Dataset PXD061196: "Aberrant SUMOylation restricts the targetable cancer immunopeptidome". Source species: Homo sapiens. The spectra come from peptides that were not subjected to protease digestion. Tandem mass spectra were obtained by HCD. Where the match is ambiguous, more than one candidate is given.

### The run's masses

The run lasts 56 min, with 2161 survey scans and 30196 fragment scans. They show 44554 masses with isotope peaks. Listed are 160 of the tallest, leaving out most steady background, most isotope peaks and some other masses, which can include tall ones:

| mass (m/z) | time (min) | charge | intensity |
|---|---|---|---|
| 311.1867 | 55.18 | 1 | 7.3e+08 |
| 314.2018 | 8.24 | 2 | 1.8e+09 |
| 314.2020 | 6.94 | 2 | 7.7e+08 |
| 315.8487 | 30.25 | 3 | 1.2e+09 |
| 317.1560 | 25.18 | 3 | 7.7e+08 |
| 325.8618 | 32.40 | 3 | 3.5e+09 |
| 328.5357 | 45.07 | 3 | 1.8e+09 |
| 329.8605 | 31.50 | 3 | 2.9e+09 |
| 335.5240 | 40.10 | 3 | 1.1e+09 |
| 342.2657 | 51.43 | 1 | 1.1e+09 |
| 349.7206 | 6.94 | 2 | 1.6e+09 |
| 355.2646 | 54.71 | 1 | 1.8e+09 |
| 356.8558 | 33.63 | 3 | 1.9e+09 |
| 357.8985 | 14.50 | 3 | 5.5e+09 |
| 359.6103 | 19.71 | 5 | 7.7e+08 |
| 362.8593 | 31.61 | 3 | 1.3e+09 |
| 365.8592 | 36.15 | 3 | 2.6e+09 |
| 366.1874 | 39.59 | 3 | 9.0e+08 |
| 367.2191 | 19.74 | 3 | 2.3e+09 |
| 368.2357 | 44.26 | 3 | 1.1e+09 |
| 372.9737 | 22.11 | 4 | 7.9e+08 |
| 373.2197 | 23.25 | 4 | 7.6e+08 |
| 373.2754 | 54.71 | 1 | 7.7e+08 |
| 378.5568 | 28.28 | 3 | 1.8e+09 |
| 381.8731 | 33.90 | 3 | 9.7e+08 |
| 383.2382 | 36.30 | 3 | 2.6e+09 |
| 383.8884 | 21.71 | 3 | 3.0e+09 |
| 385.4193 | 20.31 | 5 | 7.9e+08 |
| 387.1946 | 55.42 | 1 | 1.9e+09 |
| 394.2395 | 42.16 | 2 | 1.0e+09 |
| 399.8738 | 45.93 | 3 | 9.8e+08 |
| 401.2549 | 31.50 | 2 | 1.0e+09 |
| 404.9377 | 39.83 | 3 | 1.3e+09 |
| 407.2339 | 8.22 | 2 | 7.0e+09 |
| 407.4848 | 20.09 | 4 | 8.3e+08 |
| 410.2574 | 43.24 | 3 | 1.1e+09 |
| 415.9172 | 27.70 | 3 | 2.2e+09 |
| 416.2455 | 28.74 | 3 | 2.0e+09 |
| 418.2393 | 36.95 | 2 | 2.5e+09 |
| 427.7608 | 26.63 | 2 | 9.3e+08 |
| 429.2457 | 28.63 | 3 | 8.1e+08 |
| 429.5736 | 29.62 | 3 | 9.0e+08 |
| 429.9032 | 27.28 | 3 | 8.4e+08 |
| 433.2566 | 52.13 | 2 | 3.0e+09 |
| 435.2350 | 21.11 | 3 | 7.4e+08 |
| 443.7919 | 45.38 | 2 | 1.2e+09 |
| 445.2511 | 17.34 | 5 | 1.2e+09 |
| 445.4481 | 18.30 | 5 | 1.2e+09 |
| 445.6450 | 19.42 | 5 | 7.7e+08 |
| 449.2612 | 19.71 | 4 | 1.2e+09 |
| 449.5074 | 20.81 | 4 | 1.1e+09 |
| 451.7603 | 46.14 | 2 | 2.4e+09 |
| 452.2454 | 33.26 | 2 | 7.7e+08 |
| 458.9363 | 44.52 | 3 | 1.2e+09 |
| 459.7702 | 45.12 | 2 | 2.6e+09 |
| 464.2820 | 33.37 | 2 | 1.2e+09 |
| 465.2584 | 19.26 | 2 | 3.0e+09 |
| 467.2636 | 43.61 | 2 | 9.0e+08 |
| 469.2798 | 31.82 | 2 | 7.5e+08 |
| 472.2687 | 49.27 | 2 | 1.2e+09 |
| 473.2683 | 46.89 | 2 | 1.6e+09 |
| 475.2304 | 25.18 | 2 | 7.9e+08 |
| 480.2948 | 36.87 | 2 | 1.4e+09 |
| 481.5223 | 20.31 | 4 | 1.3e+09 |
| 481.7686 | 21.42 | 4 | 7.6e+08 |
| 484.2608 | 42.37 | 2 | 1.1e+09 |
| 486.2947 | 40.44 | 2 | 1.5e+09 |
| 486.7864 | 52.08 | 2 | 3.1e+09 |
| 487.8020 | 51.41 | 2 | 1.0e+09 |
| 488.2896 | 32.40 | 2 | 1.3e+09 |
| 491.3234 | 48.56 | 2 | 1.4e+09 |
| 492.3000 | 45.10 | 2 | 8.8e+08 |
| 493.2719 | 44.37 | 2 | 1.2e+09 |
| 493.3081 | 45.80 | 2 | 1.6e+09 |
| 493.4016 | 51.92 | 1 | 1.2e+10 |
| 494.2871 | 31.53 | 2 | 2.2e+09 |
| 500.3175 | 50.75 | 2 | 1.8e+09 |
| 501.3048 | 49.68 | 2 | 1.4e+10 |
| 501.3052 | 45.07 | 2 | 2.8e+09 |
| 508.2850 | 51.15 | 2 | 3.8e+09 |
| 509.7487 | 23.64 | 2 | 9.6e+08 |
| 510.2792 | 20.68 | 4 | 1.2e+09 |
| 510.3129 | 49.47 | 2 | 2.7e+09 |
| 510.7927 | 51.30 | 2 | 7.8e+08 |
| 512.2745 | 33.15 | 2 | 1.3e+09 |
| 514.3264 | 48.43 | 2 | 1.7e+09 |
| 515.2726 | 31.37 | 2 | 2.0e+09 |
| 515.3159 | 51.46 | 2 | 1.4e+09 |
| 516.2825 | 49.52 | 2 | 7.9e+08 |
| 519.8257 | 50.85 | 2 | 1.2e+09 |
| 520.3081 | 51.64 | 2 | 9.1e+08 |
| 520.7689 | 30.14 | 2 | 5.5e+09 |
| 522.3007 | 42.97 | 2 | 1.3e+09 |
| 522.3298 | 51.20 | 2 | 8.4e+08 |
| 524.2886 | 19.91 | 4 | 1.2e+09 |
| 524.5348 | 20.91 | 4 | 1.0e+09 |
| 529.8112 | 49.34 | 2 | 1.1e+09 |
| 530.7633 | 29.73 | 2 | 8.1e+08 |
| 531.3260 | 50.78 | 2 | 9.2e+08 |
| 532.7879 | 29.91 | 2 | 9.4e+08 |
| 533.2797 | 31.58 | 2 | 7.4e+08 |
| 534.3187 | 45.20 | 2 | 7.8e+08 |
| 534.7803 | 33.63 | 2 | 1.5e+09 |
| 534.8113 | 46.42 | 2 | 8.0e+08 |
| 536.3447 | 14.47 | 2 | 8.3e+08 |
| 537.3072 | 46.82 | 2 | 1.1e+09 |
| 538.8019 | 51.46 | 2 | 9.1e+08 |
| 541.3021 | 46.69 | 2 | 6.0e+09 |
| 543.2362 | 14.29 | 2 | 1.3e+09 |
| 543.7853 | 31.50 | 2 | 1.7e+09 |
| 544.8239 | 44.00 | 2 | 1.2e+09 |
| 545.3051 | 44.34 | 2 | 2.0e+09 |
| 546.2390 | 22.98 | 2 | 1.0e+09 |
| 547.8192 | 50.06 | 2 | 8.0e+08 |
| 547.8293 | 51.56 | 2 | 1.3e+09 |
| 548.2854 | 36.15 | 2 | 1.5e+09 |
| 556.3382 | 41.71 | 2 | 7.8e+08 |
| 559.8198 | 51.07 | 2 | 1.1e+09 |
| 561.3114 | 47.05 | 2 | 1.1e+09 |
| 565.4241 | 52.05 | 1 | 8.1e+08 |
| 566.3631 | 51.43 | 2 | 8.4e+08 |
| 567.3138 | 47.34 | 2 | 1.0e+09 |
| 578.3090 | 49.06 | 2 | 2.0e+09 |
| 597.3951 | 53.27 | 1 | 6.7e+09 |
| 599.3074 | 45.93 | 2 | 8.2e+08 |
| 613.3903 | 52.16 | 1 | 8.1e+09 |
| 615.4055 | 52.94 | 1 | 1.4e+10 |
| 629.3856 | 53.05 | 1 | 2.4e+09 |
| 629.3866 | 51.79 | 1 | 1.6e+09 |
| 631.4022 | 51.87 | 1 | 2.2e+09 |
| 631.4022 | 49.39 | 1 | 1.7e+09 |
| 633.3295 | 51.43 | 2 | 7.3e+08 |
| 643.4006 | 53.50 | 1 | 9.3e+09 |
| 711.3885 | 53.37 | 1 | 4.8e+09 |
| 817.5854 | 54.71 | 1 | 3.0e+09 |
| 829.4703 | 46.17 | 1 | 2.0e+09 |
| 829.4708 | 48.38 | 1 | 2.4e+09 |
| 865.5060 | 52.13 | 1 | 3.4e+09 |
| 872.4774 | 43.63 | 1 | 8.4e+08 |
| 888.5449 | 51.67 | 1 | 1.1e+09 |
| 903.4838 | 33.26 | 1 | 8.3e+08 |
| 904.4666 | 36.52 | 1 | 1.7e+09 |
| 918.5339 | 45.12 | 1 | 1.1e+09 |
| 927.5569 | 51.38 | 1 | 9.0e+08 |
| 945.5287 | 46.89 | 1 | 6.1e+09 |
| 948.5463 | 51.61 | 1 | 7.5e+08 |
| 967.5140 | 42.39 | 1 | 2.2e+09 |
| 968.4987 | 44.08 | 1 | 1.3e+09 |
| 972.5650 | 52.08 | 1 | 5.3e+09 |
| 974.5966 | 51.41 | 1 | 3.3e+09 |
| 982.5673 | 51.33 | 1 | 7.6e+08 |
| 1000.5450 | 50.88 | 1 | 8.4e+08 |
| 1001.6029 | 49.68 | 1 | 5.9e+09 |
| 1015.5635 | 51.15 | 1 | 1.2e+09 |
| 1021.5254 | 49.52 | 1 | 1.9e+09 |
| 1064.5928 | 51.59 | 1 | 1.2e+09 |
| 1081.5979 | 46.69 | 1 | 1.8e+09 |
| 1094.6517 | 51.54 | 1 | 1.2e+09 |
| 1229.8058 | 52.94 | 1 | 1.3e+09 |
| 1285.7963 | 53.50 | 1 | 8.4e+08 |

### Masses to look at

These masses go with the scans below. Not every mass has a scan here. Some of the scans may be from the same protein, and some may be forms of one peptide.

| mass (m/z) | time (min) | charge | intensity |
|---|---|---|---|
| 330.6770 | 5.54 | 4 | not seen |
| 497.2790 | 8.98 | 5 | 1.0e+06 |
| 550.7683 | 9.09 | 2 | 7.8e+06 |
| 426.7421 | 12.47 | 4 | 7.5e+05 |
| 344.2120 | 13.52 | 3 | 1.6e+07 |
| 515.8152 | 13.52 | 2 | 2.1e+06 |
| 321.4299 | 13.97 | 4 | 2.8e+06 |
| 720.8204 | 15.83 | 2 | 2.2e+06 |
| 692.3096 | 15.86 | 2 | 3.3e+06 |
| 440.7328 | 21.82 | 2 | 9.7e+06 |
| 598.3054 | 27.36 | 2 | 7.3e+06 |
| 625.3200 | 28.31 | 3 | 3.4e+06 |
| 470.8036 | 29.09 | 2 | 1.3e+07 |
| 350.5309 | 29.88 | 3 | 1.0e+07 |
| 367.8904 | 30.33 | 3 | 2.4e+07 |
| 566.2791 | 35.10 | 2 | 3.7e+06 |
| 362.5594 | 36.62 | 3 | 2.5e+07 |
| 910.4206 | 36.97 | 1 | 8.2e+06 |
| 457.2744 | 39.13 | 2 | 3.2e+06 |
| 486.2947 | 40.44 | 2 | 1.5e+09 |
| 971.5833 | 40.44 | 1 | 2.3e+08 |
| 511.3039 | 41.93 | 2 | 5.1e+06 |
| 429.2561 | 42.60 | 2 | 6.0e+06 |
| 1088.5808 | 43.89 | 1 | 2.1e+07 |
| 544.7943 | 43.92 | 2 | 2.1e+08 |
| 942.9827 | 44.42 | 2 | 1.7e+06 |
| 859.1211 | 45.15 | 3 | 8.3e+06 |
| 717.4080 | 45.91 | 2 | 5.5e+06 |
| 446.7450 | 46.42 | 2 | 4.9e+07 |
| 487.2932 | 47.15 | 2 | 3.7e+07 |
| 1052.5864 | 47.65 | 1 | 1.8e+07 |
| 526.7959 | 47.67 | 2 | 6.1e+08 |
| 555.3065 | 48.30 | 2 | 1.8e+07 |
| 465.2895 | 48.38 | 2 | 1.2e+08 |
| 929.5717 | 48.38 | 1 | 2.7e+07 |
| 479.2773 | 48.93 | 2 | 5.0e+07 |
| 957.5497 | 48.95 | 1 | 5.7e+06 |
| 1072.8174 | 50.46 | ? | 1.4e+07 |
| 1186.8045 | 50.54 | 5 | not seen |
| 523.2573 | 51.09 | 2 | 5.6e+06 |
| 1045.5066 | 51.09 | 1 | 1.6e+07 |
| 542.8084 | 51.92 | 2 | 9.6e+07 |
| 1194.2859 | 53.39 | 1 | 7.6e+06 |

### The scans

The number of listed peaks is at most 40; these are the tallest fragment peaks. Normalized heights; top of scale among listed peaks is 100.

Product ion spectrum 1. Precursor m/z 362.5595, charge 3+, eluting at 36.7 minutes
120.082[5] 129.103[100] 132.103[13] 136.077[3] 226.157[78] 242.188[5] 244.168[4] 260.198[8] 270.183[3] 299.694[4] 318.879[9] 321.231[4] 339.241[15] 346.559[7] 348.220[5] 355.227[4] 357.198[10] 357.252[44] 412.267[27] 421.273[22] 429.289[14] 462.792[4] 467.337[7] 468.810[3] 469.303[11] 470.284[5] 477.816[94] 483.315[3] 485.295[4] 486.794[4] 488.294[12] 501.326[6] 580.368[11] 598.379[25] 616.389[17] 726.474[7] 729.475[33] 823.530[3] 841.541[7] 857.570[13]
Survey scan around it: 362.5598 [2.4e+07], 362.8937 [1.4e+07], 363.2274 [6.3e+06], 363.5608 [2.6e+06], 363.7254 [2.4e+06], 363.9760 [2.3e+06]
Candidates:
#1 MPKIKMPKI | secure
From: Neuroblast differentiation-associated protein AHNAK (AHNAK, Q09666)
Fragment assignments: y1 = 132.10, int. PK = 226.16, y2-H2O = 242.19, y2 = 260.20, b5^2 = 299.69, y8^3 = 318.88, y3-H2O = 339.24, b3 = 357.20, y3 = 357.25, y7^2 = 429.29, int. PKIK = 467.34, y8-NH3^2 = 469.30, b4 = 470.28, y8^2 = 477.82, int. KMPK = 485.30, y4 = 488.29, int. KIKM = 501.33, b5-H2O = 580.37, b5 = 598.38, y5 = 616.39, y6 = 729.48, y7 = 857.57

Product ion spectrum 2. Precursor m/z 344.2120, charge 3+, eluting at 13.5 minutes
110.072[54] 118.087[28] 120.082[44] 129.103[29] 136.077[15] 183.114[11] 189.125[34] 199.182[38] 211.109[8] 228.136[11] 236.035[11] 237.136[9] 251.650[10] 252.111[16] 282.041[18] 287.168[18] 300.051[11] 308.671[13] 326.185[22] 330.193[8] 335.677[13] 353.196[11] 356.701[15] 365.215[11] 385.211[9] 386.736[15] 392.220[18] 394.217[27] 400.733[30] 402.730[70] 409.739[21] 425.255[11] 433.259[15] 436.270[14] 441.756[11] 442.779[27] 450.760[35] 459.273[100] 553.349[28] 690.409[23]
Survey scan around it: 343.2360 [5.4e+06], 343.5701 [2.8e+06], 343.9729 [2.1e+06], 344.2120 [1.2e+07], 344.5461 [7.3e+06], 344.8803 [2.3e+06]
Candidates:
#1 LLNHKVHAV | secure
From: 26S proteasome regulatory subunit 4 (PSMC1, P62191)
Fragment assignments: immonium H = 110.07, y1 = 118.09, y2 = 189.13, a2 = 199.18, int. LN = 228.14, int. VH = 237.14, int. NH = 252.11, y3 = 326.19, y7-NH3^2 = 394.22, y7^2 = 402.73, y4 = 425.26, int. KVHA = 436.27, y8-NH3^2 = 450.76, y8^2 = 459.27, y5 = 553.35, y6 = 690.41

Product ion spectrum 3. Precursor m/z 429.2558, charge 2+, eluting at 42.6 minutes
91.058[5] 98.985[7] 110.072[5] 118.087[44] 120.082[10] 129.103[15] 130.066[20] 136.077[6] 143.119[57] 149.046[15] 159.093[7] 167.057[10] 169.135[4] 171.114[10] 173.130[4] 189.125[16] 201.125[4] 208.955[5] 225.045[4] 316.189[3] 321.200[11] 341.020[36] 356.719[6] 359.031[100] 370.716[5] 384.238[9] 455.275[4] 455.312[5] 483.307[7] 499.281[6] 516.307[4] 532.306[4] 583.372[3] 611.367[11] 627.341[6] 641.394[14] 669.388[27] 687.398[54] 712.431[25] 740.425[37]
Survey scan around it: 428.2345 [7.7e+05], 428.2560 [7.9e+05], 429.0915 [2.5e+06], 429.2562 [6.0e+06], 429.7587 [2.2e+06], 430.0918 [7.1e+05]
Candidates:
#1 GLGRVWAV | secure
From: Sodium-dependent multivitamin transporter (SLC5A6, Q9Y289)
Fragment assignments: y1 = 118.09, a2 = 143.12, immonium W = 159.09, b2 = 171.11, y2 = 189.13, b7^2 = 370.72, b4 = 384.24, a5 = 455.31, b5 = 483.31, int. GRVW = 499.28, a6 = 641.39, b6 = 669.39, y6 = 687.40, a7 = 712.43, b7 = 740.43

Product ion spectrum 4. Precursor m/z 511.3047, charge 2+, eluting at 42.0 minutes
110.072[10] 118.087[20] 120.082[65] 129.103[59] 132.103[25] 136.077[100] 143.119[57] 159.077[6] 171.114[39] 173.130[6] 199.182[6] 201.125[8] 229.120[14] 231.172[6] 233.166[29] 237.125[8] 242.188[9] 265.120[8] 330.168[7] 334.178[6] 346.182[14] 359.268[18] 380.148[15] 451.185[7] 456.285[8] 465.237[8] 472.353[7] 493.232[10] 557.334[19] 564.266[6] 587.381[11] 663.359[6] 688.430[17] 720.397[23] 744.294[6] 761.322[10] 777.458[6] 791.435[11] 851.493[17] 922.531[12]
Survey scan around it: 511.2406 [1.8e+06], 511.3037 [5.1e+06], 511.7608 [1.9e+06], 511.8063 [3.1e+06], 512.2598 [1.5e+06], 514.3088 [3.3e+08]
Candidates:
#1 VAYTDIKVI | secure
From: Glycogen synthase kinase-3 alpha (GSK3A, P49840)
Fragment assignments: y1 = 132.10, immonium Y = 136.08, a2 = 143.12, b2 = 171.11, int. DI-CO = 201.13, int. DI = 229.12, y2 = 231.17, int. YT-CO = 237.13, int. IK = 242.19, int. YT = 265.12, int. TDI = 330.17, b3 = 334.18, y3 = 359.27, int. YTD = 380.15, int. AYTD = 451.19, int. DIKV = 456.29, y4 = 472.35, int. YTDI = 493.23, y5 = 587.38, y6 = 688.43, b7 = 791.44, y7 = 851.49, y8 = 922.53

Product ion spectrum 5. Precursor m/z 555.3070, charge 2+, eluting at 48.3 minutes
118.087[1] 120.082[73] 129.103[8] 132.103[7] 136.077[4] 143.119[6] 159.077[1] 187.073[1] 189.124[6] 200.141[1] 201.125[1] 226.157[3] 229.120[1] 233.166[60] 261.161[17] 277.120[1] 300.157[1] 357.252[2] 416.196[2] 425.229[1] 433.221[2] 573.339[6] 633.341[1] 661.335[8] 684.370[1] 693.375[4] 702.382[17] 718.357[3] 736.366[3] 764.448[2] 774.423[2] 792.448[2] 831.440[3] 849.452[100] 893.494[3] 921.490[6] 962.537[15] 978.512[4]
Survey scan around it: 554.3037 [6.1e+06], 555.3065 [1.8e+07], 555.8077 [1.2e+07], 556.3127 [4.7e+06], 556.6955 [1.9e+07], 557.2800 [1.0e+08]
Candidates:
#1 FLFERVEGI | secure
From: Histone deacetylase 11 (HDAC11, Q96DB2)
Fragment assignments: immonium F = 120.08, y1 = 132.10, int. EG-CO = 159.08, int. EG = 187.07, y2 = 189.12, int. VE-CO = 201.13, int. VE = 229.12, a2 = 233.17, b2 = 261.16, int. FE = 277.12, y3-H2O = 300.16, y7^2 = 425.23, int. FER = 433.22, y5 = 573.34, y6-H2O = 684.37, b5 = 693.38, y6 = 702.38, a6 = 764.45, b6 = 792.45, y7-H2O = 831.44, y7 = 849.45, a7 = 893.49, b7 = 921.49, y8 = 962.54, b8 = 978.51

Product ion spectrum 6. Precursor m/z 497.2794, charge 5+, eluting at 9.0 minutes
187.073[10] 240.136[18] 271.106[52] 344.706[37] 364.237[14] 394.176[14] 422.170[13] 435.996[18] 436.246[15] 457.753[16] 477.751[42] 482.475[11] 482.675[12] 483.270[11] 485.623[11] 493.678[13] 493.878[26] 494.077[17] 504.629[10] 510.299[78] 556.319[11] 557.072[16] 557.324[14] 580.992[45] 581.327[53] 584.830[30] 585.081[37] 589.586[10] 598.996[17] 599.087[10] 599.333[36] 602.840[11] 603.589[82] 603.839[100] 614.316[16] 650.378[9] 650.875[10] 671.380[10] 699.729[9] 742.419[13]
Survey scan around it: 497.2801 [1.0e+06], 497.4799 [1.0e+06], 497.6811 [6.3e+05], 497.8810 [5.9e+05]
Candidates:
#1 AGEKVEKPDTKEKKPEAKKVDAG | probable
From: Large ribosomal subunit protein eL6 (RPL6, Q02878)
Fragment assignments: y7^2 = 344.71, y9^2 = 457.75, b9^2 = 477.75, precursor-H2O^5 = 493.68, precursor-NH3^5 = 493.88, precursor-NH3^5 isotope = 494.08, y14^3 = 510.30, y16^3 = 580.99, y16^3 isotope = 581.33, b16^3 = 599.00, b16^3 isotope = 599.33, b6 = 614.32, y12^2 = 650.38, y12^2 isotope = 650.88, y7-NH3 = 671.38, y19^3 = 699.73, b7 = 742.42

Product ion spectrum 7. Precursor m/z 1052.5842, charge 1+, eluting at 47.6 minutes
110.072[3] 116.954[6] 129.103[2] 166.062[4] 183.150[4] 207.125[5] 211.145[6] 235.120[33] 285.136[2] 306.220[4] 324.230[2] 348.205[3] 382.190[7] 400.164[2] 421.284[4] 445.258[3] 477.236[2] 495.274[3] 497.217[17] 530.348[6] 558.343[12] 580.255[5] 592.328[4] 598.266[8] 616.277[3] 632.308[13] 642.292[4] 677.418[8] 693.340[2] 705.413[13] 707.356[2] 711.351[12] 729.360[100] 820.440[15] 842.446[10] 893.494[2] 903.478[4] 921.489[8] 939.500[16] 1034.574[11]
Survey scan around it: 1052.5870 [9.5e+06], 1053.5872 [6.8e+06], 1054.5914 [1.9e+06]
Candidates:
#1 LPLPHFDTI | secure
From: Targeting protein for Xklp2 (TPX2, Q9ULW0)
Fragment assignments: immonium H = 110.07, a2 = 183.15, int. PH-CO = 207.13, b2 = 211.15, int. PH = 235.12, int. HF = 285.14, b3 = 324.23, int. LPH = 348.21, int. PHF = 382.19, int. HFD = 400.16, b4 = 421.28, int. PLPH = 445.26, y4-H2O = 477.24, int. LPHF = 495.27, int. PHFD = 497.22, a5 = 530.35, b5 = 558.34, int. PLPHF = 592.33, int. PHFDT = 598.27, y5 = 632.31, a6 = 677.42, b6 = 705.41, int. PLPHFD = 707.36, y6-H2O = 711.35, y6 = 729.36, b7 = 820.44, y7 = 842.45, a8 = 893.49, b8-H2O = 903.48, b8 = 921.49, y8 = 939.50, precursor-H2O = 1034.57

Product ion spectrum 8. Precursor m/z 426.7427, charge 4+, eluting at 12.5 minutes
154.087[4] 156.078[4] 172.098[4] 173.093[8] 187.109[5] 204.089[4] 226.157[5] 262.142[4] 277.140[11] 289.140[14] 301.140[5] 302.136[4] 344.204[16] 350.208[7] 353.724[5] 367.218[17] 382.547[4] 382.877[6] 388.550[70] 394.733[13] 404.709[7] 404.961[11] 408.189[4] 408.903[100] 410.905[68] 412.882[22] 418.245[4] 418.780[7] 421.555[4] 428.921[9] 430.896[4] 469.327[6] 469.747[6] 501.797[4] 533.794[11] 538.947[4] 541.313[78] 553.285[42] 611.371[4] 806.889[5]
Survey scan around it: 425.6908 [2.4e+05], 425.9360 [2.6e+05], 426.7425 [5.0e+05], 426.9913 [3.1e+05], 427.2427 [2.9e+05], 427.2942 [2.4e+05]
Candidates:
#1 GRVIDPKKAM[Oxidation]AMKKD | outside chance
#2 GRVIDPKKAMAM[Oxidation]KKD | outside chance
The fragments leave the site open.
From: Heterogeneous nuclear ribonucleoprotein A/B (HNRNPAB, Q99729), if the peptide is right
Fragment assignments under the best match: y3-NH3^2 = 187.11, y2 = 262.14, y10^3 = 388.55, y8^2 = 469.75, y9-CH4SO^2 = 501.80, y9^2 = 533.79, b5 = 541.31

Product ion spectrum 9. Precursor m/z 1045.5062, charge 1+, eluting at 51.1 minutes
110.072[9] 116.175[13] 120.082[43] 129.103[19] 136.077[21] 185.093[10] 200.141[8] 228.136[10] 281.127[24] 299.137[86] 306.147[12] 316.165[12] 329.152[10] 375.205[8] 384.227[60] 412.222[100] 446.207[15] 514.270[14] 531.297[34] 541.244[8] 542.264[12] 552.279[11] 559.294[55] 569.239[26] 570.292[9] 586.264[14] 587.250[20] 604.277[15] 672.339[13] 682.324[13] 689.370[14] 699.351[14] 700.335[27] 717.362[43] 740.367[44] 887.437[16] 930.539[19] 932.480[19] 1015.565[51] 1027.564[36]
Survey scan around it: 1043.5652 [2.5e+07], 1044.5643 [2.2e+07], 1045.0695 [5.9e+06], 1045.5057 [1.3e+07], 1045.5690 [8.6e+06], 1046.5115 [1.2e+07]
Candidates:
#1 SAFPSNIFY | secure
From: Regulator of nonsense transcripts 1 (UPF1, Q92900)
Fragment assignments: immonium F = 120.08, immonium Y = 136.08, int. PSN-H2O = 281.13, int. PSN = 299.14, b3 = 306.15, y2 = 329.15, int. NIF = 375.21, int. PSNI = 412.22, int. FPSN = 446.21, int. PSNIF = 559.29, b6-H2O = 586.26, b6-NH3 = 587.25, b6 = 604.28, a7 = 689.37, b7-H2O = 699.35, b7-NH3 = 700.34, b7 = 717.36, y6 = 740.37, y7 = 887.44

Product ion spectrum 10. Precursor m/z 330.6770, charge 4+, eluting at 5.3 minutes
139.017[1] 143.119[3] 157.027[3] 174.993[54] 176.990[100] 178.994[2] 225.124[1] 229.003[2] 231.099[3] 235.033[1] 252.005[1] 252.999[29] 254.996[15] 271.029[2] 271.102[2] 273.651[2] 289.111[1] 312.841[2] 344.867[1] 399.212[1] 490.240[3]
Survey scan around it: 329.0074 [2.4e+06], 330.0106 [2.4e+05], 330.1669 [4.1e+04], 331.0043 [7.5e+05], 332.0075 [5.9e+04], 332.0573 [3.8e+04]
Candidates: none found

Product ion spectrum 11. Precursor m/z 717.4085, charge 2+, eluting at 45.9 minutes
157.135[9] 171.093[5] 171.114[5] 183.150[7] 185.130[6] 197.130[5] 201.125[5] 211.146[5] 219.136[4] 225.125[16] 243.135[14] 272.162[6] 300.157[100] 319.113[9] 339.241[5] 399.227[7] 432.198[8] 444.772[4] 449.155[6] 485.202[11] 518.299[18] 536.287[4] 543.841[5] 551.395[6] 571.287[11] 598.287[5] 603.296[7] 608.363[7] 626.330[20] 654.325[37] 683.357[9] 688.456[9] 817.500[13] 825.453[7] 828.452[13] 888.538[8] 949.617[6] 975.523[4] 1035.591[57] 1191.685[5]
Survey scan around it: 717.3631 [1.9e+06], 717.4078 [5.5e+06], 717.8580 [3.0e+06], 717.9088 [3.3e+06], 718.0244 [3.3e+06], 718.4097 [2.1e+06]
Candidates:
#1 [Acetyl]-SIGVPIKVLHEAE | secure
From: Small nuclear ribonucleoprotein Sm D3 (SNRPD3, P62318)
Fragment assignments: int. IG = 171.11, int. PI-CO = 183.15, int. VP = 197.13, int. PI = 211.15, b2-H2O = 225.13, b2 = 243.14, a3 = 272.16, b3 = 300.16, int. PIK = 339.24, b4 = 399.23, y4 = 485.20, y9^2 = 518.30, b10^2 = 543.84, int. PIKVL = 551.40, y5 = 598.29, b11^2 = 608.36, int. PIKVLH = 688.46, y7 = 825.45, b9 = 949.62, y9 = 1035.59, y11 = 1191.69

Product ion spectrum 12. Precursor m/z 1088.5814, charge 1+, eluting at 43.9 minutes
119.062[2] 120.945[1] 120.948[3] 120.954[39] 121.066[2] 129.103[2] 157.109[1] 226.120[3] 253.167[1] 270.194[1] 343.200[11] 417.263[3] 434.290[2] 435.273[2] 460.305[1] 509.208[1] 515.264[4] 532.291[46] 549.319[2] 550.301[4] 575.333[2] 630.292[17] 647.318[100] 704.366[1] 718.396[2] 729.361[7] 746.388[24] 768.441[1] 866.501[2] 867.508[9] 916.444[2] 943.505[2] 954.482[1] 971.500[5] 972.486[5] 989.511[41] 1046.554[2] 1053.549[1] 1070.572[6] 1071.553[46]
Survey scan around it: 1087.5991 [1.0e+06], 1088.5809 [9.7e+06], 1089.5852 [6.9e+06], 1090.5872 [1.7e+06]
Candidates:
#1 RLFDDVPQV | secure
From: Dynein axonemal assembly factor 5 (DNAAF5, Q86Y56)
Fragment assignments: int. PQ = 226.12, b2 = 270.19, y3 = 343.20, b3 = 417.26, b4-NH3 = 515.26, b4 = 532.29, b5-NH3 = 630.29, b5 = 647.32, a6 = 718.40, b6-NH3 = 729.36, b6 = 746.39, a8 = 943.51, b8-NH3 = 954.48, b8 = 971.50, precursor-H2O = 1070.57, precursor-NH3 = 1071.55

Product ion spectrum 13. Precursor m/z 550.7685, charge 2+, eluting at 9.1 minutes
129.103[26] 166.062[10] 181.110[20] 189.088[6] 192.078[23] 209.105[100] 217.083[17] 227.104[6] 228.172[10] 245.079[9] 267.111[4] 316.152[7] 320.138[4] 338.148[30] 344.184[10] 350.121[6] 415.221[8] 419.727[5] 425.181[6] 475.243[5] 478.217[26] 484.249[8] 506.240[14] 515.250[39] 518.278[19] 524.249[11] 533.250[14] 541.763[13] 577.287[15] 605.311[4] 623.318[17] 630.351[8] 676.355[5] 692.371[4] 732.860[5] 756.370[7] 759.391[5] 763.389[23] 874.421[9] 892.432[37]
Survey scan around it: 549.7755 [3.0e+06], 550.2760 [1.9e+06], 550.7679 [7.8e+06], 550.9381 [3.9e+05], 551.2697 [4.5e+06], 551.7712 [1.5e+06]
Candidates:
#1 AHESVVKSED | secure
From: Cytochrome c oxidase subunit 4 isoform 1, mitochondrial (COX4I1, P13073)
Fragment assignments: a2 = 181.11, int. ES-CO = 189.09, b2 = 209.11, int. ES = 217.08, int. VK = 228.17, y2-H2O = 245.08, int. HE = 267.11, int. ESV = 316.15, b3-H2O = 320.14, b3 = 338.15, y3 = 350.12, int. ESVV = 415.22, b8^2 = 419.73, b4 = 425.18, b9-H2O^2 = 475.24, y4 = 478.22, b9^2 = 484.25, b5-H2O = 506.24, y9^2 = 515.25, b5 = 524.25, precursor-H2O^2 = 541.76, y5 = 577.29, b6-H2O = 605.31, b6 = 623.32, y6 = 676.36, y7 = 763.39, y8-H2O = 874.42, y8 = 892.43

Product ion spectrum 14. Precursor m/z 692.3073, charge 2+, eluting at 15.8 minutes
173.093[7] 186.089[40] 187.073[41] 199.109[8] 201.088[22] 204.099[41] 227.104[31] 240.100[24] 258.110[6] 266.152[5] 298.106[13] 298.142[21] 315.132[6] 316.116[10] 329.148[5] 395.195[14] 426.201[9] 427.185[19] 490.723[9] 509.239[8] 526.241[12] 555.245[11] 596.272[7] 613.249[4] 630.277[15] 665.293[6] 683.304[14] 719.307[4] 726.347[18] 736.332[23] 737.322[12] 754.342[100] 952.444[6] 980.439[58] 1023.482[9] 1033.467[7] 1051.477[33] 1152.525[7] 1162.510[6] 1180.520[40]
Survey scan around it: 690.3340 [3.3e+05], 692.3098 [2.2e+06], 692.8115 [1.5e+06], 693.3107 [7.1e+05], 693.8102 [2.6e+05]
Candidates:
#1 PPAENSSAPEAEQG | secure
From: Y-box-binding protein 1 (YBX1, P67809)
Fragment assignments: int. AE-CO = 173.09, y2-H2O = 186.09, y2-NH3 = 187.07, int. PE-CO = 199.11, int. AE = 201.09, y2 = 204.10, int. PE = 227.10, int. EQ-H2O = 240.10, int. EQ = 258.11, b3 = 266.15, int. PAE = 298.14, y3-H2O = 315.13, y3-NH3 = 316.12, int. AEQ = 329.15, b4 = 395.20, int. PEAE = 427.19, b5 = 509.24, int. PEAEQ = 555.25, b6 = 596.27, y6-NH3 = 613.25, y6 = 630.28, b7-H2O = 665.29, b7 = 683.30, a8 = 726.35, b8-H2O = 736.33, b8-NH3 = 737.32, b8 = 754.34, a10 = 952.44, b10 = 980.44, a11 = 1023.48, b11-H2O = 1033.47, b11 = 1051.48, a12 = 1152.53, b12-H2O = 1162.51, b12 = 1180.52

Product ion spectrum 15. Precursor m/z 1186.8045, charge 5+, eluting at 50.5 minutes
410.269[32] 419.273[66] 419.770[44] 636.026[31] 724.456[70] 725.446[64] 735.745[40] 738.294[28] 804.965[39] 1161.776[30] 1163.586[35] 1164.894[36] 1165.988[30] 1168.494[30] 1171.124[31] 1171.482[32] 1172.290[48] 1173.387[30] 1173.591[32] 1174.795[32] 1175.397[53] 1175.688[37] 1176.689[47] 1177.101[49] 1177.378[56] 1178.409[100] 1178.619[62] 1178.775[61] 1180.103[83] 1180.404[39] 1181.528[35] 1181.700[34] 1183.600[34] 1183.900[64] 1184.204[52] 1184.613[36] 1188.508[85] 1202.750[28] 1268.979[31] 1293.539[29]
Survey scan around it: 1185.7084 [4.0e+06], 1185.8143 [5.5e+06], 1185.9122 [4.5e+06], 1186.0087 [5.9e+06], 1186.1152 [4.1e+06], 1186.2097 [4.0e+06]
Candidates: not identified

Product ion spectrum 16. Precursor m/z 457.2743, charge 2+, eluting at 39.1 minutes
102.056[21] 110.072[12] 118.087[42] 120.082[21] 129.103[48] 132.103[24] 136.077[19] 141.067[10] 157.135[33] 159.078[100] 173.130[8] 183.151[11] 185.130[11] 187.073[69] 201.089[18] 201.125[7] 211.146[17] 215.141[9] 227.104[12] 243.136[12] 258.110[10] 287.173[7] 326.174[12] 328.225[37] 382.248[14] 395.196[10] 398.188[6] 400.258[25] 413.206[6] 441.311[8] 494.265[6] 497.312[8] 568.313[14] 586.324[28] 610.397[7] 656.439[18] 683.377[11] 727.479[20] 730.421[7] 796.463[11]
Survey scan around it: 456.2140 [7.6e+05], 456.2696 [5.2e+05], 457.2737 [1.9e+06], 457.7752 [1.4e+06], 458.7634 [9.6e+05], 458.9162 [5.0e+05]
Candidates:
#1 DAASKLPLV | secure
From: 26S proteasome regulatory subunit 4 (PSMC1, P62191)
Fragment assignments: y1 = 118.09, a2 = 159.08, int. LP-CO = 183.15, b2 = 187.07, int. LP = 211.15, b3 = 258.11, int. ASK = 287.17, y3 = 328.23, int. ASKL = 400.26, y4 = 441.31, b6-H2O = 568.31, b6 = 586.32, y6 = 656.44, b7 = 683.38, y7 = 727.48, b8 = 796.46

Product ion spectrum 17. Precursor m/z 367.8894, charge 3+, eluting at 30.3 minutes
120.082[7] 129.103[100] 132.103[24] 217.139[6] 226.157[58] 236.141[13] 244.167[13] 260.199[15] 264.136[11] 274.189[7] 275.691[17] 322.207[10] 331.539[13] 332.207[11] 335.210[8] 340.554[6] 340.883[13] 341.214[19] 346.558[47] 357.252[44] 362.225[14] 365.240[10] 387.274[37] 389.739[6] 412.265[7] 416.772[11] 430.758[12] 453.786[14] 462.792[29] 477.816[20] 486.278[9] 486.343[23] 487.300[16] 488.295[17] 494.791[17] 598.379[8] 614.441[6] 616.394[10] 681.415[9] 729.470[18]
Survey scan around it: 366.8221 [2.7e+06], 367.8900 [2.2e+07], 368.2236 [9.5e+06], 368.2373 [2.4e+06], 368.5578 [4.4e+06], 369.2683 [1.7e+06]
Against scan 1, this peptide measures about 15.99 Da heavier. The peaks in common include that scan's y1, y2, y3, y4, y5, y6 and y8^2. Moved by the same mass: that scan's b4 to 486.28.
Candidates:
#1 M[Oxidation]PKIKMPKI | probable
From: Neuroblast differentiation-associated protein AHNAK (AHNAK, Q09666)
Fragment assignments: y1 = 132.10, y2 = 260.20, precursor-CH4SO^3 = 346.56, y3 = 357.25, y6^2 = 365.24, y8^2 = 477.82, b4 = 486.28, y4 = 488.30, int. PKIKM = 598.38, y5 = 616.39, b6-CH4SO = 681.42, y6 = 729.47

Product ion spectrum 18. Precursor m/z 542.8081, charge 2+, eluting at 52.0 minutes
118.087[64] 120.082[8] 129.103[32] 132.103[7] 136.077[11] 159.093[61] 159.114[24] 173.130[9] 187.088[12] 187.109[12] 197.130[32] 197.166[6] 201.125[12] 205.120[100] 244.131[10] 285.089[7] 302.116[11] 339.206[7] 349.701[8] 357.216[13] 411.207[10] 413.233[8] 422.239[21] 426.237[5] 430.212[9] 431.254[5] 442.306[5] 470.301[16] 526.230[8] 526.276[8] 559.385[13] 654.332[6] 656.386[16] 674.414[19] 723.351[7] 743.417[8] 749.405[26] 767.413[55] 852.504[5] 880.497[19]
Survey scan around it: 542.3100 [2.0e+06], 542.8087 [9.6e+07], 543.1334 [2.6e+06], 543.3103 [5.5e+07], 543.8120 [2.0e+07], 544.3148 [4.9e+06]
Candidates:
#1 [Gln->pyro-Glu]-QIWDKILSV | secure
From: Dehydrogenase/reductase SDR family member 2, mitochondrial (DHRS2, Q13268)
Fragment assignments: y1 = 118.09, immonium W = 159.09, int. LS-CO = 173.13, y2-H2O = 187.11, a2 = 197.13, int. LS = 201.13, y2 = 205.12, int. DK = 244.13, int. WD = 302.12, int. DKI = 357.22, b3 = 411.21, y7-NH3^2 = 422.24, int. WDK = 430.21, int. KILS = 442.31, int. DKIL = 470.30, b4 = 526.23, y5 = 559.39, b5 = 654.33, y6 = 674.41, b6-H2O = 749.41, b6 = 767.41, a7 = 852.50, b7 = 880.50

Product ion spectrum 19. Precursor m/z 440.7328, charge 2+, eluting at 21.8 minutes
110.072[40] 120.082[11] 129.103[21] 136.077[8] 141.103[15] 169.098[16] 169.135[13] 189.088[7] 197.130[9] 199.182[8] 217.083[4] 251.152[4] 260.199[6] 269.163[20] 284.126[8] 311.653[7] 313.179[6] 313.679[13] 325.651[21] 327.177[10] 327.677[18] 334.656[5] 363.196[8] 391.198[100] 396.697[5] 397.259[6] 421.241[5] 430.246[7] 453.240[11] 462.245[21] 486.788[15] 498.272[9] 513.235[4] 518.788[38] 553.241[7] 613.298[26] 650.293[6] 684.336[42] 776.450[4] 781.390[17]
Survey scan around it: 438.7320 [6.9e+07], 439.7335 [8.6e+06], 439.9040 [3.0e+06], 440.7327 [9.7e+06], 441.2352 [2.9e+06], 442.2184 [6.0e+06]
Candidates:
#1 VPADASAHI | secure
From: Tubulin monoglutamylase TTLL4 (TTLL4, Q14679)
Fragment assignments: immonium H = 110.07, int. PA-CO = 141.10, int. PA = 169.10, a2 = 169.14, b2 = 197.13, y2-H2O = 251.15, y2 = 269.16, int. PAD = 284.13, y8^2 = 391.20, y5 = 498.27, int. PADASA = 513.24, y6 = 613.30, y7 = 684.34, y8 = 781.39

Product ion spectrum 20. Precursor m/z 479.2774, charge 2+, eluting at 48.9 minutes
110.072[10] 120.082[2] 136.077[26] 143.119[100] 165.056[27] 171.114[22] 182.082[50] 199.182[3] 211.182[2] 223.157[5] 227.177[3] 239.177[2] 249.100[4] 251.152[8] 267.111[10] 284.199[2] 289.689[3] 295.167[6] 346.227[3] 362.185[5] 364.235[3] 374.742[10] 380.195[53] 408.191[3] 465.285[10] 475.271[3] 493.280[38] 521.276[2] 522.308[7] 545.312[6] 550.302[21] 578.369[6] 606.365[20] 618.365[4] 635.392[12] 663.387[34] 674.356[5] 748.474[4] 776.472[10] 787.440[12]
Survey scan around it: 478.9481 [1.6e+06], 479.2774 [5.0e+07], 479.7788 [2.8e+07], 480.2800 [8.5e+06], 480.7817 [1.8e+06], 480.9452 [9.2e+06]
Candidates:
#1 GLLEHILY | probable
From: Short transient receptor potential channel 4-associated protein (TRPC4AP, Q8TEL6)
Fragment assignments: immonium H = 110.07, immonium Y = 136.08, a2 = 143.12, b2 = 171.11, y1 = 182.08, int. LL-CO = 199.18, int. HI-CO = 223.16, int. LL = 227.18, int. EH-H2O = 249.10, int. HI = 251.15, int. EH = 267.11, b3 = 284.20, y2 = 295.17, int. LEH-H2O = 362.19, int. HIL = 364.24, int. LEH = 380.20, int. LLEH = 493.28, a5 = 522.31, y4 = 545.31, b5 = 550.30, a6 = 635.39, b6 = 663.39, y5 = 674.36, a7 = 748.47, b7 = 776.47, y6 = 787.44

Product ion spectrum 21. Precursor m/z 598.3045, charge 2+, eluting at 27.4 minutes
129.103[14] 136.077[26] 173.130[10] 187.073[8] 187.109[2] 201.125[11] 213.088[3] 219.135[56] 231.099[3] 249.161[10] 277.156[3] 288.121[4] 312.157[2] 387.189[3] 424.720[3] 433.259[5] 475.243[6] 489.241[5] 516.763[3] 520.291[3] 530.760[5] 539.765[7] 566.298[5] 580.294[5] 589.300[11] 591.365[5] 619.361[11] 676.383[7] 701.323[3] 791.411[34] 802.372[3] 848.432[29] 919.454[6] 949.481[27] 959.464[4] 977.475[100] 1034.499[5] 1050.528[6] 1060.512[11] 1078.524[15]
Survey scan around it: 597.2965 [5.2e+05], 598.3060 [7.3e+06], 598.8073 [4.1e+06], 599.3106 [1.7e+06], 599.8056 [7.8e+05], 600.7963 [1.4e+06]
Candidates:
#1 YLRSVGDGETV | secure
From: Y-box-binding protein 1 (YBX1, P67809) (or a close relative)
Fragment assignments: immonium Y = 136.08, int. GE = 187.07, int. SV = 187.11, y2-H2O = 201.13, int. ET-H2O = 213.09, y2 = 219.14, int. ET = 231.10, a2 = 249.16, b2 = 277.16, int. GET = 288.12, y4-H2O = 387.19, b8^2 = 424.72, b3 = 433.26, b9^2 = 489.24, b4 = 520.29, b10-H2O^2 = 530.76, b10^2 = 539.77, precursor-H2O^2 = 589.30, a5 = 591.37, b5 = 619.36, b6 = 676.38, b7 = 791.41, b8 = 848.43, y9 = 919.45, a9 = 949.48, b9-H2O = 959.46, b9 = 977.48, a10 = 1050.53, b10-H2O = 1060.51, b10 = 1078.52

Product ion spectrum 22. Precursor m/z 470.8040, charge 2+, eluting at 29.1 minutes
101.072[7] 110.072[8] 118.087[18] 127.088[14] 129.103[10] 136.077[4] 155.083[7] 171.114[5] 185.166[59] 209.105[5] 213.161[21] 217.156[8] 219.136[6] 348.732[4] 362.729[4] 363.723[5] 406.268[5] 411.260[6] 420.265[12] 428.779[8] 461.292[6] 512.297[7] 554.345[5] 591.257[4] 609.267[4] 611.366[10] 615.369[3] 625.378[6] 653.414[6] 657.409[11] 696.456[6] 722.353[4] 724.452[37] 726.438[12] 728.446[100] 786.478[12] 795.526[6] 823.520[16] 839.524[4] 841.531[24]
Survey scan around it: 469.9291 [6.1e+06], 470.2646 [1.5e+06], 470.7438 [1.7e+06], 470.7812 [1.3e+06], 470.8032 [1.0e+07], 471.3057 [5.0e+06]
Candidates:
#1 VLANRVAVV | secure
From: Dehydrogenase/reductase SDR family member 2, mitochondrial (DHRS2, Q13268)
Fragment assignments: y1 = 118.09, int. VA = 171.11, a2 = 185.17, b2 = 213.16, y2 = 217.16, b7^2 = 362.73, b5 = 554.35, b6 = 653.41, y6 = 657.41, a7 = 696.46, b7 = 724.45, y7 = 728.45, a8 = 795.53, b8 = 823.52, y8 = 841.53

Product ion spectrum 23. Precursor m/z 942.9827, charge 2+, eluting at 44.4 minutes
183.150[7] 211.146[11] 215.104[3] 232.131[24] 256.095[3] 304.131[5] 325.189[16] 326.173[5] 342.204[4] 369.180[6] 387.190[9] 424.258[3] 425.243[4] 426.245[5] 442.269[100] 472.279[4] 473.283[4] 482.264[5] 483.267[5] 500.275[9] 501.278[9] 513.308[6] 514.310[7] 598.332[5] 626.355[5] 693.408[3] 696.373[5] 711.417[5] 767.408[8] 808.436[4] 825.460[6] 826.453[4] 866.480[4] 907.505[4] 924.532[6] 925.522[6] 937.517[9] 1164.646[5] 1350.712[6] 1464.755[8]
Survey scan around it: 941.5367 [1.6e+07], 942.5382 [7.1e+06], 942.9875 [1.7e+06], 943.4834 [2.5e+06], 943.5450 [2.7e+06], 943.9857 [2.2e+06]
Candidates:
#1 ASYVNGENIAVAGYSTRL | probable
From: Dehydrogenase/reductase SDR family member 2, mitochondrial (DHRS2, Q13268)
Fragment assignments: b3-H2O = 304.13, y6 = 696.37, y7 = 767.41, y8 = 866.48, y9 = 937.52, y11 = 1164.65, y13 = 1350.71, y14 = 1464.76

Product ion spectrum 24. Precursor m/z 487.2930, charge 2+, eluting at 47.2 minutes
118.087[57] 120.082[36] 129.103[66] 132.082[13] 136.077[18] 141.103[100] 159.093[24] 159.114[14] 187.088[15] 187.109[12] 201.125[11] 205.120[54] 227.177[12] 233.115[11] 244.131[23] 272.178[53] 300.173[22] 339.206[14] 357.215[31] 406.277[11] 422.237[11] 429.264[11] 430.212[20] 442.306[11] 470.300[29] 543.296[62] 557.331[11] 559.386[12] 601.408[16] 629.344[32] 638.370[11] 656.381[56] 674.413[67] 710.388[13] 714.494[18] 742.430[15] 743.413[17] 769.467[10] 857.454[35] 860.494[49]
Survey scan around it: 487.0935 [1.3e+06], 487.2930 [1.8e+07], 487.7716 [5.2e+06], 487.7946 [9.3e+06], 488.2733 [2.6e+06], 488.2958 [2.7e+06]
Against scan 18, the neutral mass is about 111.03 Da lighter. Shared peaks include scan 18's y1, y2, y5 and y6. Moved by the same mass: scan 18's b3 to 300.17 (b2 here), b5 to 543.30 (b4 here), b6 to 656.38 (b5 here), b7 to 769.47 (b6 here).
Candidates:
#1 IWDKILSV | secure
From: Dehydrogenase/reductase SDR family member 2, mitochondrial (DHRS2, Q13268)
Fragment assignments: y1 = 118.09, immonium W = 159.09, y2-H2O = 187.11, int. LS = 201.13, y2 = 205.12, int. IL = 227.18, int. DK = 244.13, a2 = 272.18, b2 = 300.17, int. DKI = 357.22, y7-NH3^2 = 422.24, int. WDK = 430.21, int. KILS = 442.31, int. DKIL = 470.30, b4 = 543.30, y5 = 559.39, b5-H2O = 638.37, b5 = 656.38, y6 = 674.41, b6 = 769.47, y7 = 860.49

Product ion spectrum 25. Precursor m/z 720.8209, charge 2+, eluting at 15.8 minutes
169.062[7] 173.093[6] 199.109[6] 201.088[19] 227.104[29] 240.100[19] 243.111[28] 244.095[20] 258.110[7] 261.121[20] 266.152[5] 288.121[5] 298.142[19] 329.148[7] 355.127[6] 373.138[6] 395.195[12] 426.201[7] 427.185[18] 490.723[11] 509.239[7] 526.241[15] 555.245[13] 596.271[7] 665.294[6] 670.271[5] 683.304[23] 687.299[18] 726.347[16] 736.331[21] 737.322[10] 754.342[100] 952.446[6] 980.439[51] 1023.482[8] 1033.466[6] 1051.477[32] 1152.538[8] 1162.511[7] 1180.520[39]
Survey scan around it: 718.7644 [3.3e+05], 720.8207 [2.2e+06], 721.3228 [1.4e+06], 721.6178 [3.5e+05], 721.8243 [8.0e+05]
Against scan 14, the neutral mass is about 57.03 Da heavier. Recurring here: scan 14's b4, b5, b6, b7, b8, b10, b11 and b12. Moved by the same mass: that scan's y2 to 261.12 (y3 here), y6 to 687.30 (y7 here).
Candidates:
#1 PPAENSSAPEAEQGG | secure
From: Y-box-binding protein 1 (YBX1, P67809)
Fragment assignments: int. AE-CO = 173.09, int. PE-CO = 199.11, int. AE = 201.09, int. PE = 227.10, int. EQ-H2O = 240.10, y3-H2O = 243.11, y3-NH3 = 244.10, int. EQ = 258.11, y3 = 261.12, b3 = 266.15, int. PAE = 298.14, int. AEQ = 329.15, y4-NH3 = 373.14, b4 = 395.20, int. PEAE = 427.19, b5 = 509.24, int. PEAEQ = 555.25, b6 = 596.27, b7-H2O = 665.29, y7-NH3 = 670.27, b7 = 683.30, y7 = 687.30, a8 = 726.35, b8-H2O = 736.33, b8-NH3 = 737.32, b8 = 754.34, a10 = 952.45, b10 = 980.44, a11 = 1023.48, b11-H2O = 1033.47, b11 = 1051.48, b12-H2O = 1162.51, b12 = 1180.52

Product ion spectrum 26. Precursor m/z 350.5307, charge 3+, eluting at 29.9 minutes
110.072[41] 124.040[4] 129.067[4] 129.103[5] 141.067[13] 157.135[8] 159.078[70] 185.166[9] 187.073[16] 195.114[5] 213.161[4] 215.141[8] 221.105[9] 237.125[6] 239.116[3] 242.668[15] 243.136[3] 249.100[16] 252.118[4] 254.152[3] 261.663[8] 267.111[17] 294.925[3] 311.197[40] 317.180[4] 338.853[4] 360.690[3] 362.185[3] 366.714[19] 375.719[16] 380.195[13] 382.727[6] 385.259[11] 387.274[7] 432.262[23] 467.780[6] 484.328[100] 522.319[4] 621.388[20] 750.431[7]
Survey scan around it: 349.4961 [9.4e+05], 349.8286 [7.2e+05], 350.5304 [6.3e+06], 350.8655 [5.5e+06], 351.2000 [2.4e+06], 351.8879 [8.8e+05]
Candidates:
#1 DALEHPLRV | secure
From: Sodium channel protein type 8 subunit alpha (SCN8A, Q9UQD0)
Fragment assignments: immonium H = 110.07, a2 = 159.08, b2 = 187.07, int. LE-CO = 215.14, int. EH-CO = 239.12, y4^2 = 242.67, int. LE = 243.14, int. EH-H2O = 249.10, int. EH = 267.11, y5^2 = 311.20, int. LEH-H2O = 362.19, y6-H2O^2 = 366.71, y6^2 = 375.72, int. LEH = 380.20, y3 = 387.27, y7^2 = 432.26, y8^2 = 467.78, y4 = 484.33, y5 = 621.39, y6 = 750.43

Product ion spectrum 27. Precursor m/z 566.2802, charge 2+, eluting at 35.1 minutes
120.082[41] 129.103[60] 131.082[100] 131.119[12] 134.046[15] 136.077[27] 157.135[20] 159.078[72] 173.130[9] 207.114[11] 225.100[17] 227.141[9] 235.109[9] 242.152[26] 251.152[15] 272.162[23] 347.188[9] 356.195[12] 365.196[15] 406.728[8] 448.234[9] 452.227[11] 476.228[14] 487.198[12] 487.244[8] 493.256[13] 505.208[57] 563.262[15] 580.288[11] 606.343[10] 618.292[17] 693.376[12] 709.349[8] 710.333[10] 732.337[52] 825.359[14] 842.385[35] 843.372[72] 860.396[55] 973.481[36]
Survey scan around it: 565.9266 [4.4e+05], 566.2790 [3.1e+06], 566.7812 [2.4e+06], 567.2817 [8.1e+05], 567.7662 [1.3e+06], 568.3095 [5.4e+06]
Candidates:
#1 SAIQNLHSFD | secure
From: Eukaryotic translation initiation factor 1 (EIF1, P41567)
Fragment assignments: immonium F = 120.08, a2 = 131.08, y1 = 134.05, b2 = 159.08, int. SF-CO = 207.11, int. HS = 225.10, int. SF = 235.11, int. IQ = 242.15, int. LH = 251.15, b3 = 272.16, int. IQN = 356.20, int. NLH = 365.20, int. NLHS = 452.23, y4-H2O = 487.20, y8^2 = 487.24, int. QNLH = 493.26, y4 = 505.21, y5 = 618.29, y6 = 732.34, y7-H2O = 842.39, y7-NH3 = 843.37, y7 = 860.40, y8 = 973.48

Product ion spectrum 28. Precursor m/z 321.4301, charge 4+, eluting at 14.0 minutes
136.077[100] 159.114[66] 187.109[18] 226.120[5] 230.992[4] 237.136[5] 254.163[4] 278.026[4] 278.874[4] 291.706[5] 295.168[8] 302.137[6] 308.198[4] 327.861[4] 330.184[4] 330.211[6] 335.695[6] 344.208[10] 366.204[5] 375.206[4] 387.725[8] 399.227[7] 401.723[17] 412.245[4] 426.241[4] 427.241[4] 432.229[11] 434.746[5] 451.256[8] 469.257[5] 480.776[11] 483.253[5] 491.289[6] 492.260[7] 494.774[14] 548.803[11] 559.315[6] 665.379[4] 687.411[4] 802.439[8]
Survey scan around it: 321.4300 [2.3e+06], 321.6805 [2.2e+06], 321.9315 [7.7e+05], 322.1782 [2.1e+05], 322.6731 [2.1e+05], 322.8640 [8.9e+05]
Candidates:
#1 SVDKKGHVHYL | secure
From: Chromodomain-helicase-DNA-binding protein 4 (CHD4, Q14839)
Fragment assignments: immonium Y = 136.08, a2 = 159.11, b2 = 187.11, int. HV = 237.14, y2 = 295.17, b3 = 302.14, y8^3 = 327.86, b9^3 = 330.18, y9^3 = 366.20, y10^3 = 399.23, b8^2 = 426.24, y7^2 = 427.24, y3 = 432.23, y8^2 = 491.29, b9^2 = 494.77, y9^2 = 548.80

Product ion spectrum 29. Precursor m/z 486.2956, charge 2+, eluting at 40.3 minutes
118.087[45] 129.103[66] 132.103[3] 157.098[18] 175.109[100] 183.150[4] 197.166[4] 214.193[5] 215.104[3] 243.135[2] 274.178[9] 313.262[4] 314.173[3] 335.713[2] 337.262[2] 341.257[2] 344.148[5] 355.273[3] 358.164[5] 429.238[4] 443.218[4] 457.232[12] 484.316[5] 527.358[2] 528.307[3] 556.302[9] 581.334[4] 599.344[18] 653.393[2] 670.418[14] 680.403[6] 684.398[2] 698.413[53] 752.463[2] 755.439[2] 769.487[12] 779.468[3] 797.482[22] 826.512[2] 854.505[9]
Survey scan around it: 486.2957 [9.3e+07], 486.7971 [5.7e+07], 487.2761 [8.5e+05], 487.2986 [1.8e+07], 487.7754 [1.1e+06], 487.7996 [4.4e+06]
Candidates:
#1 KILEDVVGV | secure
From: Targeting protein for Xklp2 (TPX2, Q9ULW0)
Fragment assignments: y1 = 118.09, y2-H2O = 157.10, y2 = 175.11, a2 = 214.19, int. DV = 215.10, int. LE = 243.14, y3 = 274.18, int. DVV = 314.17, b3-H2O = 337.26, int. EDV = 344.15, b3 = 355.27, int. LED = 358.16, int. EDVV = 443.22, int. LEDV = 457.23, b4 = 484.32, b5-H2O = 581.33, b5 = 599.34, a6 = 670.42, b6-H2O = 680.40, b6 = 698.41, a7 = 769.49, b7-H2O = 779.47, b7 = 797.48, a8 = 826.51, b8 = 854.51

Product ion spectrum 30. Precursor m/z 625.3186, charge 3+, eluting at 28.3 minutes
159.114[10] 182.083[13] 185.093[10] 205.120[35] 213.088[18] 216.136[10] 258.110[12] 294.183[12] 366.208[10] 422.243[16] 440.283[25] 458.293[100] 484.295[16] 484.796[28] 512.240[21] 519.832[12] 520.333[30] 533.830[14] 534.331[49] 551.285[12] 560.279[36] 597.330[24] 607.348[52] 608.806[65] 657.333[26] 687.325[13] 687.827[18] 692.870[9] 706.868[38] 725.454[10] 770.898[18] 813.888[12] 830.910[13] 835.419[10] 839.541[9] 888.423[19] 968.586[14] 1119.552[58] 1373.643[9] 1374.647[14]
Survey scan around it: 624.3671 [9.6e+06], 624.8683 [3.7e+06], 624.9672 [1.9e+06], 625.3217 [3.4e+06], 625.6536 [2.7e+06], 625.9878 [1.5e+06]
Candidates:
#1 AKVERADGYEPPVQESV | probable
From: Small ribosomal subunit protein eS1 (RPS3A, P61247)
Fragment assignments: y2 = 205.12, int. PPV = 294.18, int. PPVQ = 422.24, int. PPVQE = 551.29, b10^2 = 560.28, b11^2 = 608.81, b12^2 = 657.33, b13^2 = 706.87, b14^2 = 770.90, b15^2 = 835.42, b10 = 1119.55

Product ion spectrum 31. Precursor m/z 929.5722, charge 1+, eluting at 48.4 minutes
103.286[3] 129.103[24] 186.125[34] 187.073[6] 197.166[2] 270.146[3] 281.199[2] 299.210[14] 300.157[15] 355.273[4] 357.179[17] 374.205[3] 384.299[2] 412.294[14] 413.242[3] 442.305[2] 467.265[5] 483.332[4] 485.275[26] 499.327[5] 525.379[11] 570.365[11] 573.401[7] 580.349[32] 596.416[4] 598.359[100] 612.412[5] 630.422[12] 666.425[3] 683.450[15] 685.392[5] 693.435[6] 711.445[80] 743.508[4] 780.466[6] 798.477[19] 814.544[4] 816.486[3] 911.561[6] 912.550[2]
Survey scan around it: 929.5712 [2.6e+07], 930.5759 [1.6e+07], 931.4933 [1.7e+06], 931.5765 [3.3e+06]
Candidates:
#1 DALGKLISI | secure
From: Stalled ribosome sensor GCN1 (GCN1, Q92616)
Fragment assignments: int. GK = 186.13, b2 = 187.07, int. LGK = 299.21, b3 = 300.16, int. KLI = 355.27, b4 = 357.18, int. LGKL = 412.29, int. KLIS = 442.31, b5-H2O = 467.27, b5 = 485.28, a6 = 570.37, y5 = 573.40, b6-H2O = 580.35, b6 = 598.36, y6-H2O = 612.41, y6 = 630.42, a7 = 683.45, b7-H2O = 693.44, b7 = 711.45, y7 = 743.51, b8-H2O = 780.47, b8 = 798.48, y8 = 814.54, precursor-H2O = 911.56, precursor-NH3 = 912.55

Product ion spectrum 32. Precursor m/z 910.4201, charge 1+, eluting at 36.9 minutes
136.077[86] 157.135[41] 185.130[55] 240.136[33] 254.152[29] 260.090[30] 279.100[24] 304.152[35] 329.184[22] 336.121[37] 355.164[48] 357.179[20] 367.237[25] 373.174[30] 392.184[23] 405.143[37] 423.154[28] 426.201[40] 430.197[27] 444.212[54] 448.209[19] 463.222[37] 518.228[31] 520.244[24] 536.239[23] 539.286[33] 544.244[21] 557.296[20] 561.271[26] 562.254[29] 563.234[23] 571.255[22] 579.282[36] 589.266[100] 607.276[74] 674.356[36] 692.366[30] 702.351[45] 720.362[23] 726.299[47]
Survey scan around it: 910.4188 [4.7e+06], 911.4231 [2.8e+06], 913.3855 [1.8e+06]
Candidates:
#1 ALYDGSLGD | secure
From: N-alpha-acetyltransferase 15, NatA auxiliary subunit (NAA15, Q9BXJ9)
Fragment assignments: immonium Y = 136.08, a2 = 157.14, b2 = 185.13, int. DGS = 260.09, int. YD = 279.10, y3 = 304.15, int. YDG = 336.12, y4-H2O = 373.17, int. LYD = 392.18, int. YDGS = 423.15, y5-H2O = 430.20, y5 = 448.21, b4 = 463.22, b5 = 520.24, y6 = 563.23, a6 = 579.28, b6-H2O = 589.27, b6 = 607.28, a7 = 692.37, b7-H2O = 702.35, b7 = 720.36, y7 = 726.30

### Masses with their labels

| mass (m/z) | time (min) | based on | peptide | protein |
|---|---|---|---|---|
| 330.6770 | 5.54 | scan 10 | unknown | - |
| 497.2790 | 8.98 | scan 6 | AGEKVEKPDTKEKKPEAKKVDAG | RPL6 |
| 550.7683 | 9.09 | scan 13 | AHESVVKSED | COX4I1 |
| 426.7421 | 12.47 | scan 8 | GRVIDPKKAM[Oxidation]AMKKD (only a guess) | HNRNPAB, if the peptide is right |
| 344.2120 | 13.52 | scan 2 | LLNHKVHAV | PSMC1 |
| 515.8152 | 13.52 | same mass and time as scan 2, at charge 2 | LLNHKVHAV | PSMC1 |
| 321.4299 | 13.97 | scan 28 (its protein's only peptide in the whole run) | SVDKKGHVHYL | CHD4 (rests on one peptide) |
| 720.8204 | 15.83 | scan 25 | PPAENSSAPEAEQGG | YBX1 |
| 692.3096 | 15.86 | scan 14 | PPAENSSAPEAEQG | YBX1 |
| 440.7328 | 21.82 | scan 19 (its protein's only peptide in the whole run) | VPADASAHI | TTLL4 (rests on one peptide) |
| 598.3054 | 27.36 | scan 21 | YLRSVGDGETV | YBX1 (or a close relative) |
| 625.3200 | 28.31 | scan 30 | AKVERADGYEPPVQESV | RPS3A |
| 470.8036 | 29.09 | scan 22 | VLANRVAVV | DHRS2 |
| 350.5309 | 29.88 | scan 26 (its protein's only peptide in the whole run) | DALEHPLRV | SCN8A (rests on one peptide) |
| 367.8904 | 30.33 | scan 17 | M[Oxidation]PKIKMPKI | AHNAK |
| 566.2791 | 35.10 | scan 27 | SAIQNLHSFD | EIF1 |
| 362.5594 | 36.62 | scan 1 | MPKIKMPKI | AHNAK |
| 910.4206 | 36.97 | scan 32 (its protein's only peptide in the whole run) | ALYDGSLGD | NAA15 (rests on one peptide) |
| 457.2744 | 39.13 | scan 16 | DAASKLPLV | PSMC1 |
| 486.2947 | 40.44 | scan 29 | KILEDVVGV | TPX2 |
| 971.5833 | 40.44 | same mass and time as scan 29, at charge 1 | KILEDVVGV | TPX2 |
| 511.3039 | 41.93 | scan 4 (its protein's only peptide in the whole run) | VAYTDIKVI | GSK3A (rests on one peptide) |
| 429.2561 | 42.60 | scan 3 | GLGRVWAV | SLC5A6 |
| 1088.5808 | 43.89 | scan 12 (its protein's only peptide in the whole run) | RLFDDVPQV | DNAAF5 (rests on one peptide) |
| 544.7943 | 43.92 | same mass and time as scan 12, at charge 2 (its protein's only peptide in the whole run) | RLFDDVPQV | DNAAF5 (rests on one peptide) |
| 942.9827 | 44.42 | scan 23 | ASYVNGENIAVAGYSTRL | DHRS2 |
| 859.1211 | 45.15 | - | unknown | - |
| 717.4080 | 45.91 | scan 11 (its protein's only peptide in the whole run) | [Acetyl]-SIGVPIKVLHEAE | SNRPD3 (rests on one peptide) |
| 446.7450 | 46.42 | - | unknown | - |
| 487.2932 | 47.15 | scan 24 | IWDKILSV | DHRS2 |
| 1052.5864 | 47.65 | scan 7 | LPLPHFDTI | TPX2 |
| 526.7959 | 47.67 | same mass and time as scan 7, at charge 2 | LPLPHFDTI | TPX2 |
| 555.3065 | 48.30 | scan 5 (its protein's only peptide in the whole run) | FLFERVEGI | HDAC11 (rests on one peptide) |
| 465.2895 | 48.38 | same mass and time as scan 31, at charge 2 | DALGKLISI | GCN1 |
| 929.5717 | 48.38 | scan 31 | DALGKLISI | GCN1 |
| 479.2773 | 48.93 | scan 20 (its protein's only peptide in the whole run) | GLLEHILY | TRPC4AP (rests on one peptide) |
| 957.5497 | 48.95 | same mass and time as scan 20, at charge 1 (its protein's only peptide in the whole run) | GLLEHILY | TRPC4AP (rests on one peptide) |
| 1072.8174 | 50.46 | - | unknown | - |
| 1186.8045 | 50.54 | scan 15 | unknown | - |
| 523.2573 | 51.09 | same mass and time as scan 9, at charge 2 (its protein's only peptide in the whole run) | SAFPSNIFY | UPF1 (rests on one peptide) |
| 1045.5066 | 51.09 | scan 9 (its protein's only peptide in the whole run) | SAFPSNIFY | UPF1 (rests on one peptide) |
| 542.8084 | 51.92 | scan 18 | [Gln->pyro-Glu]-QIWDKILSV | DHRS2 |
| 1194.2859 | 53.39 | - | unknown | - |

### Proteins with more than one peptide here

- Scans 2 and 16: 2 peptides of 26S proteasome regulatory subunit 4 (PSMC1, P62191). These scans cover residues 44-52 and 151-159 of its 440 residues.
- Scans 7 and 29: 2 peptides of Targeting protein for Xklp2 (TPX2, Q9ULW0). These scans cover residues 465-473 and 569-577 of its 747 residues.
- Scans 14, 21 and 25: 3 peptides of Y-box-binding protein 1 (YBX1, P67809). These scans cover residues 99-109 and 308-322 of its 324 residues. 1 of the peptides could also come from a close relative.
- Scans 18, 22, 23 and 24: 4 peptides of Dehydrogenase/reductase SDR family member 2, mitochondrial (DHRS2, Q13268). These scans cover residues 33-41, 136-144 and 263-280 of its 280 residues.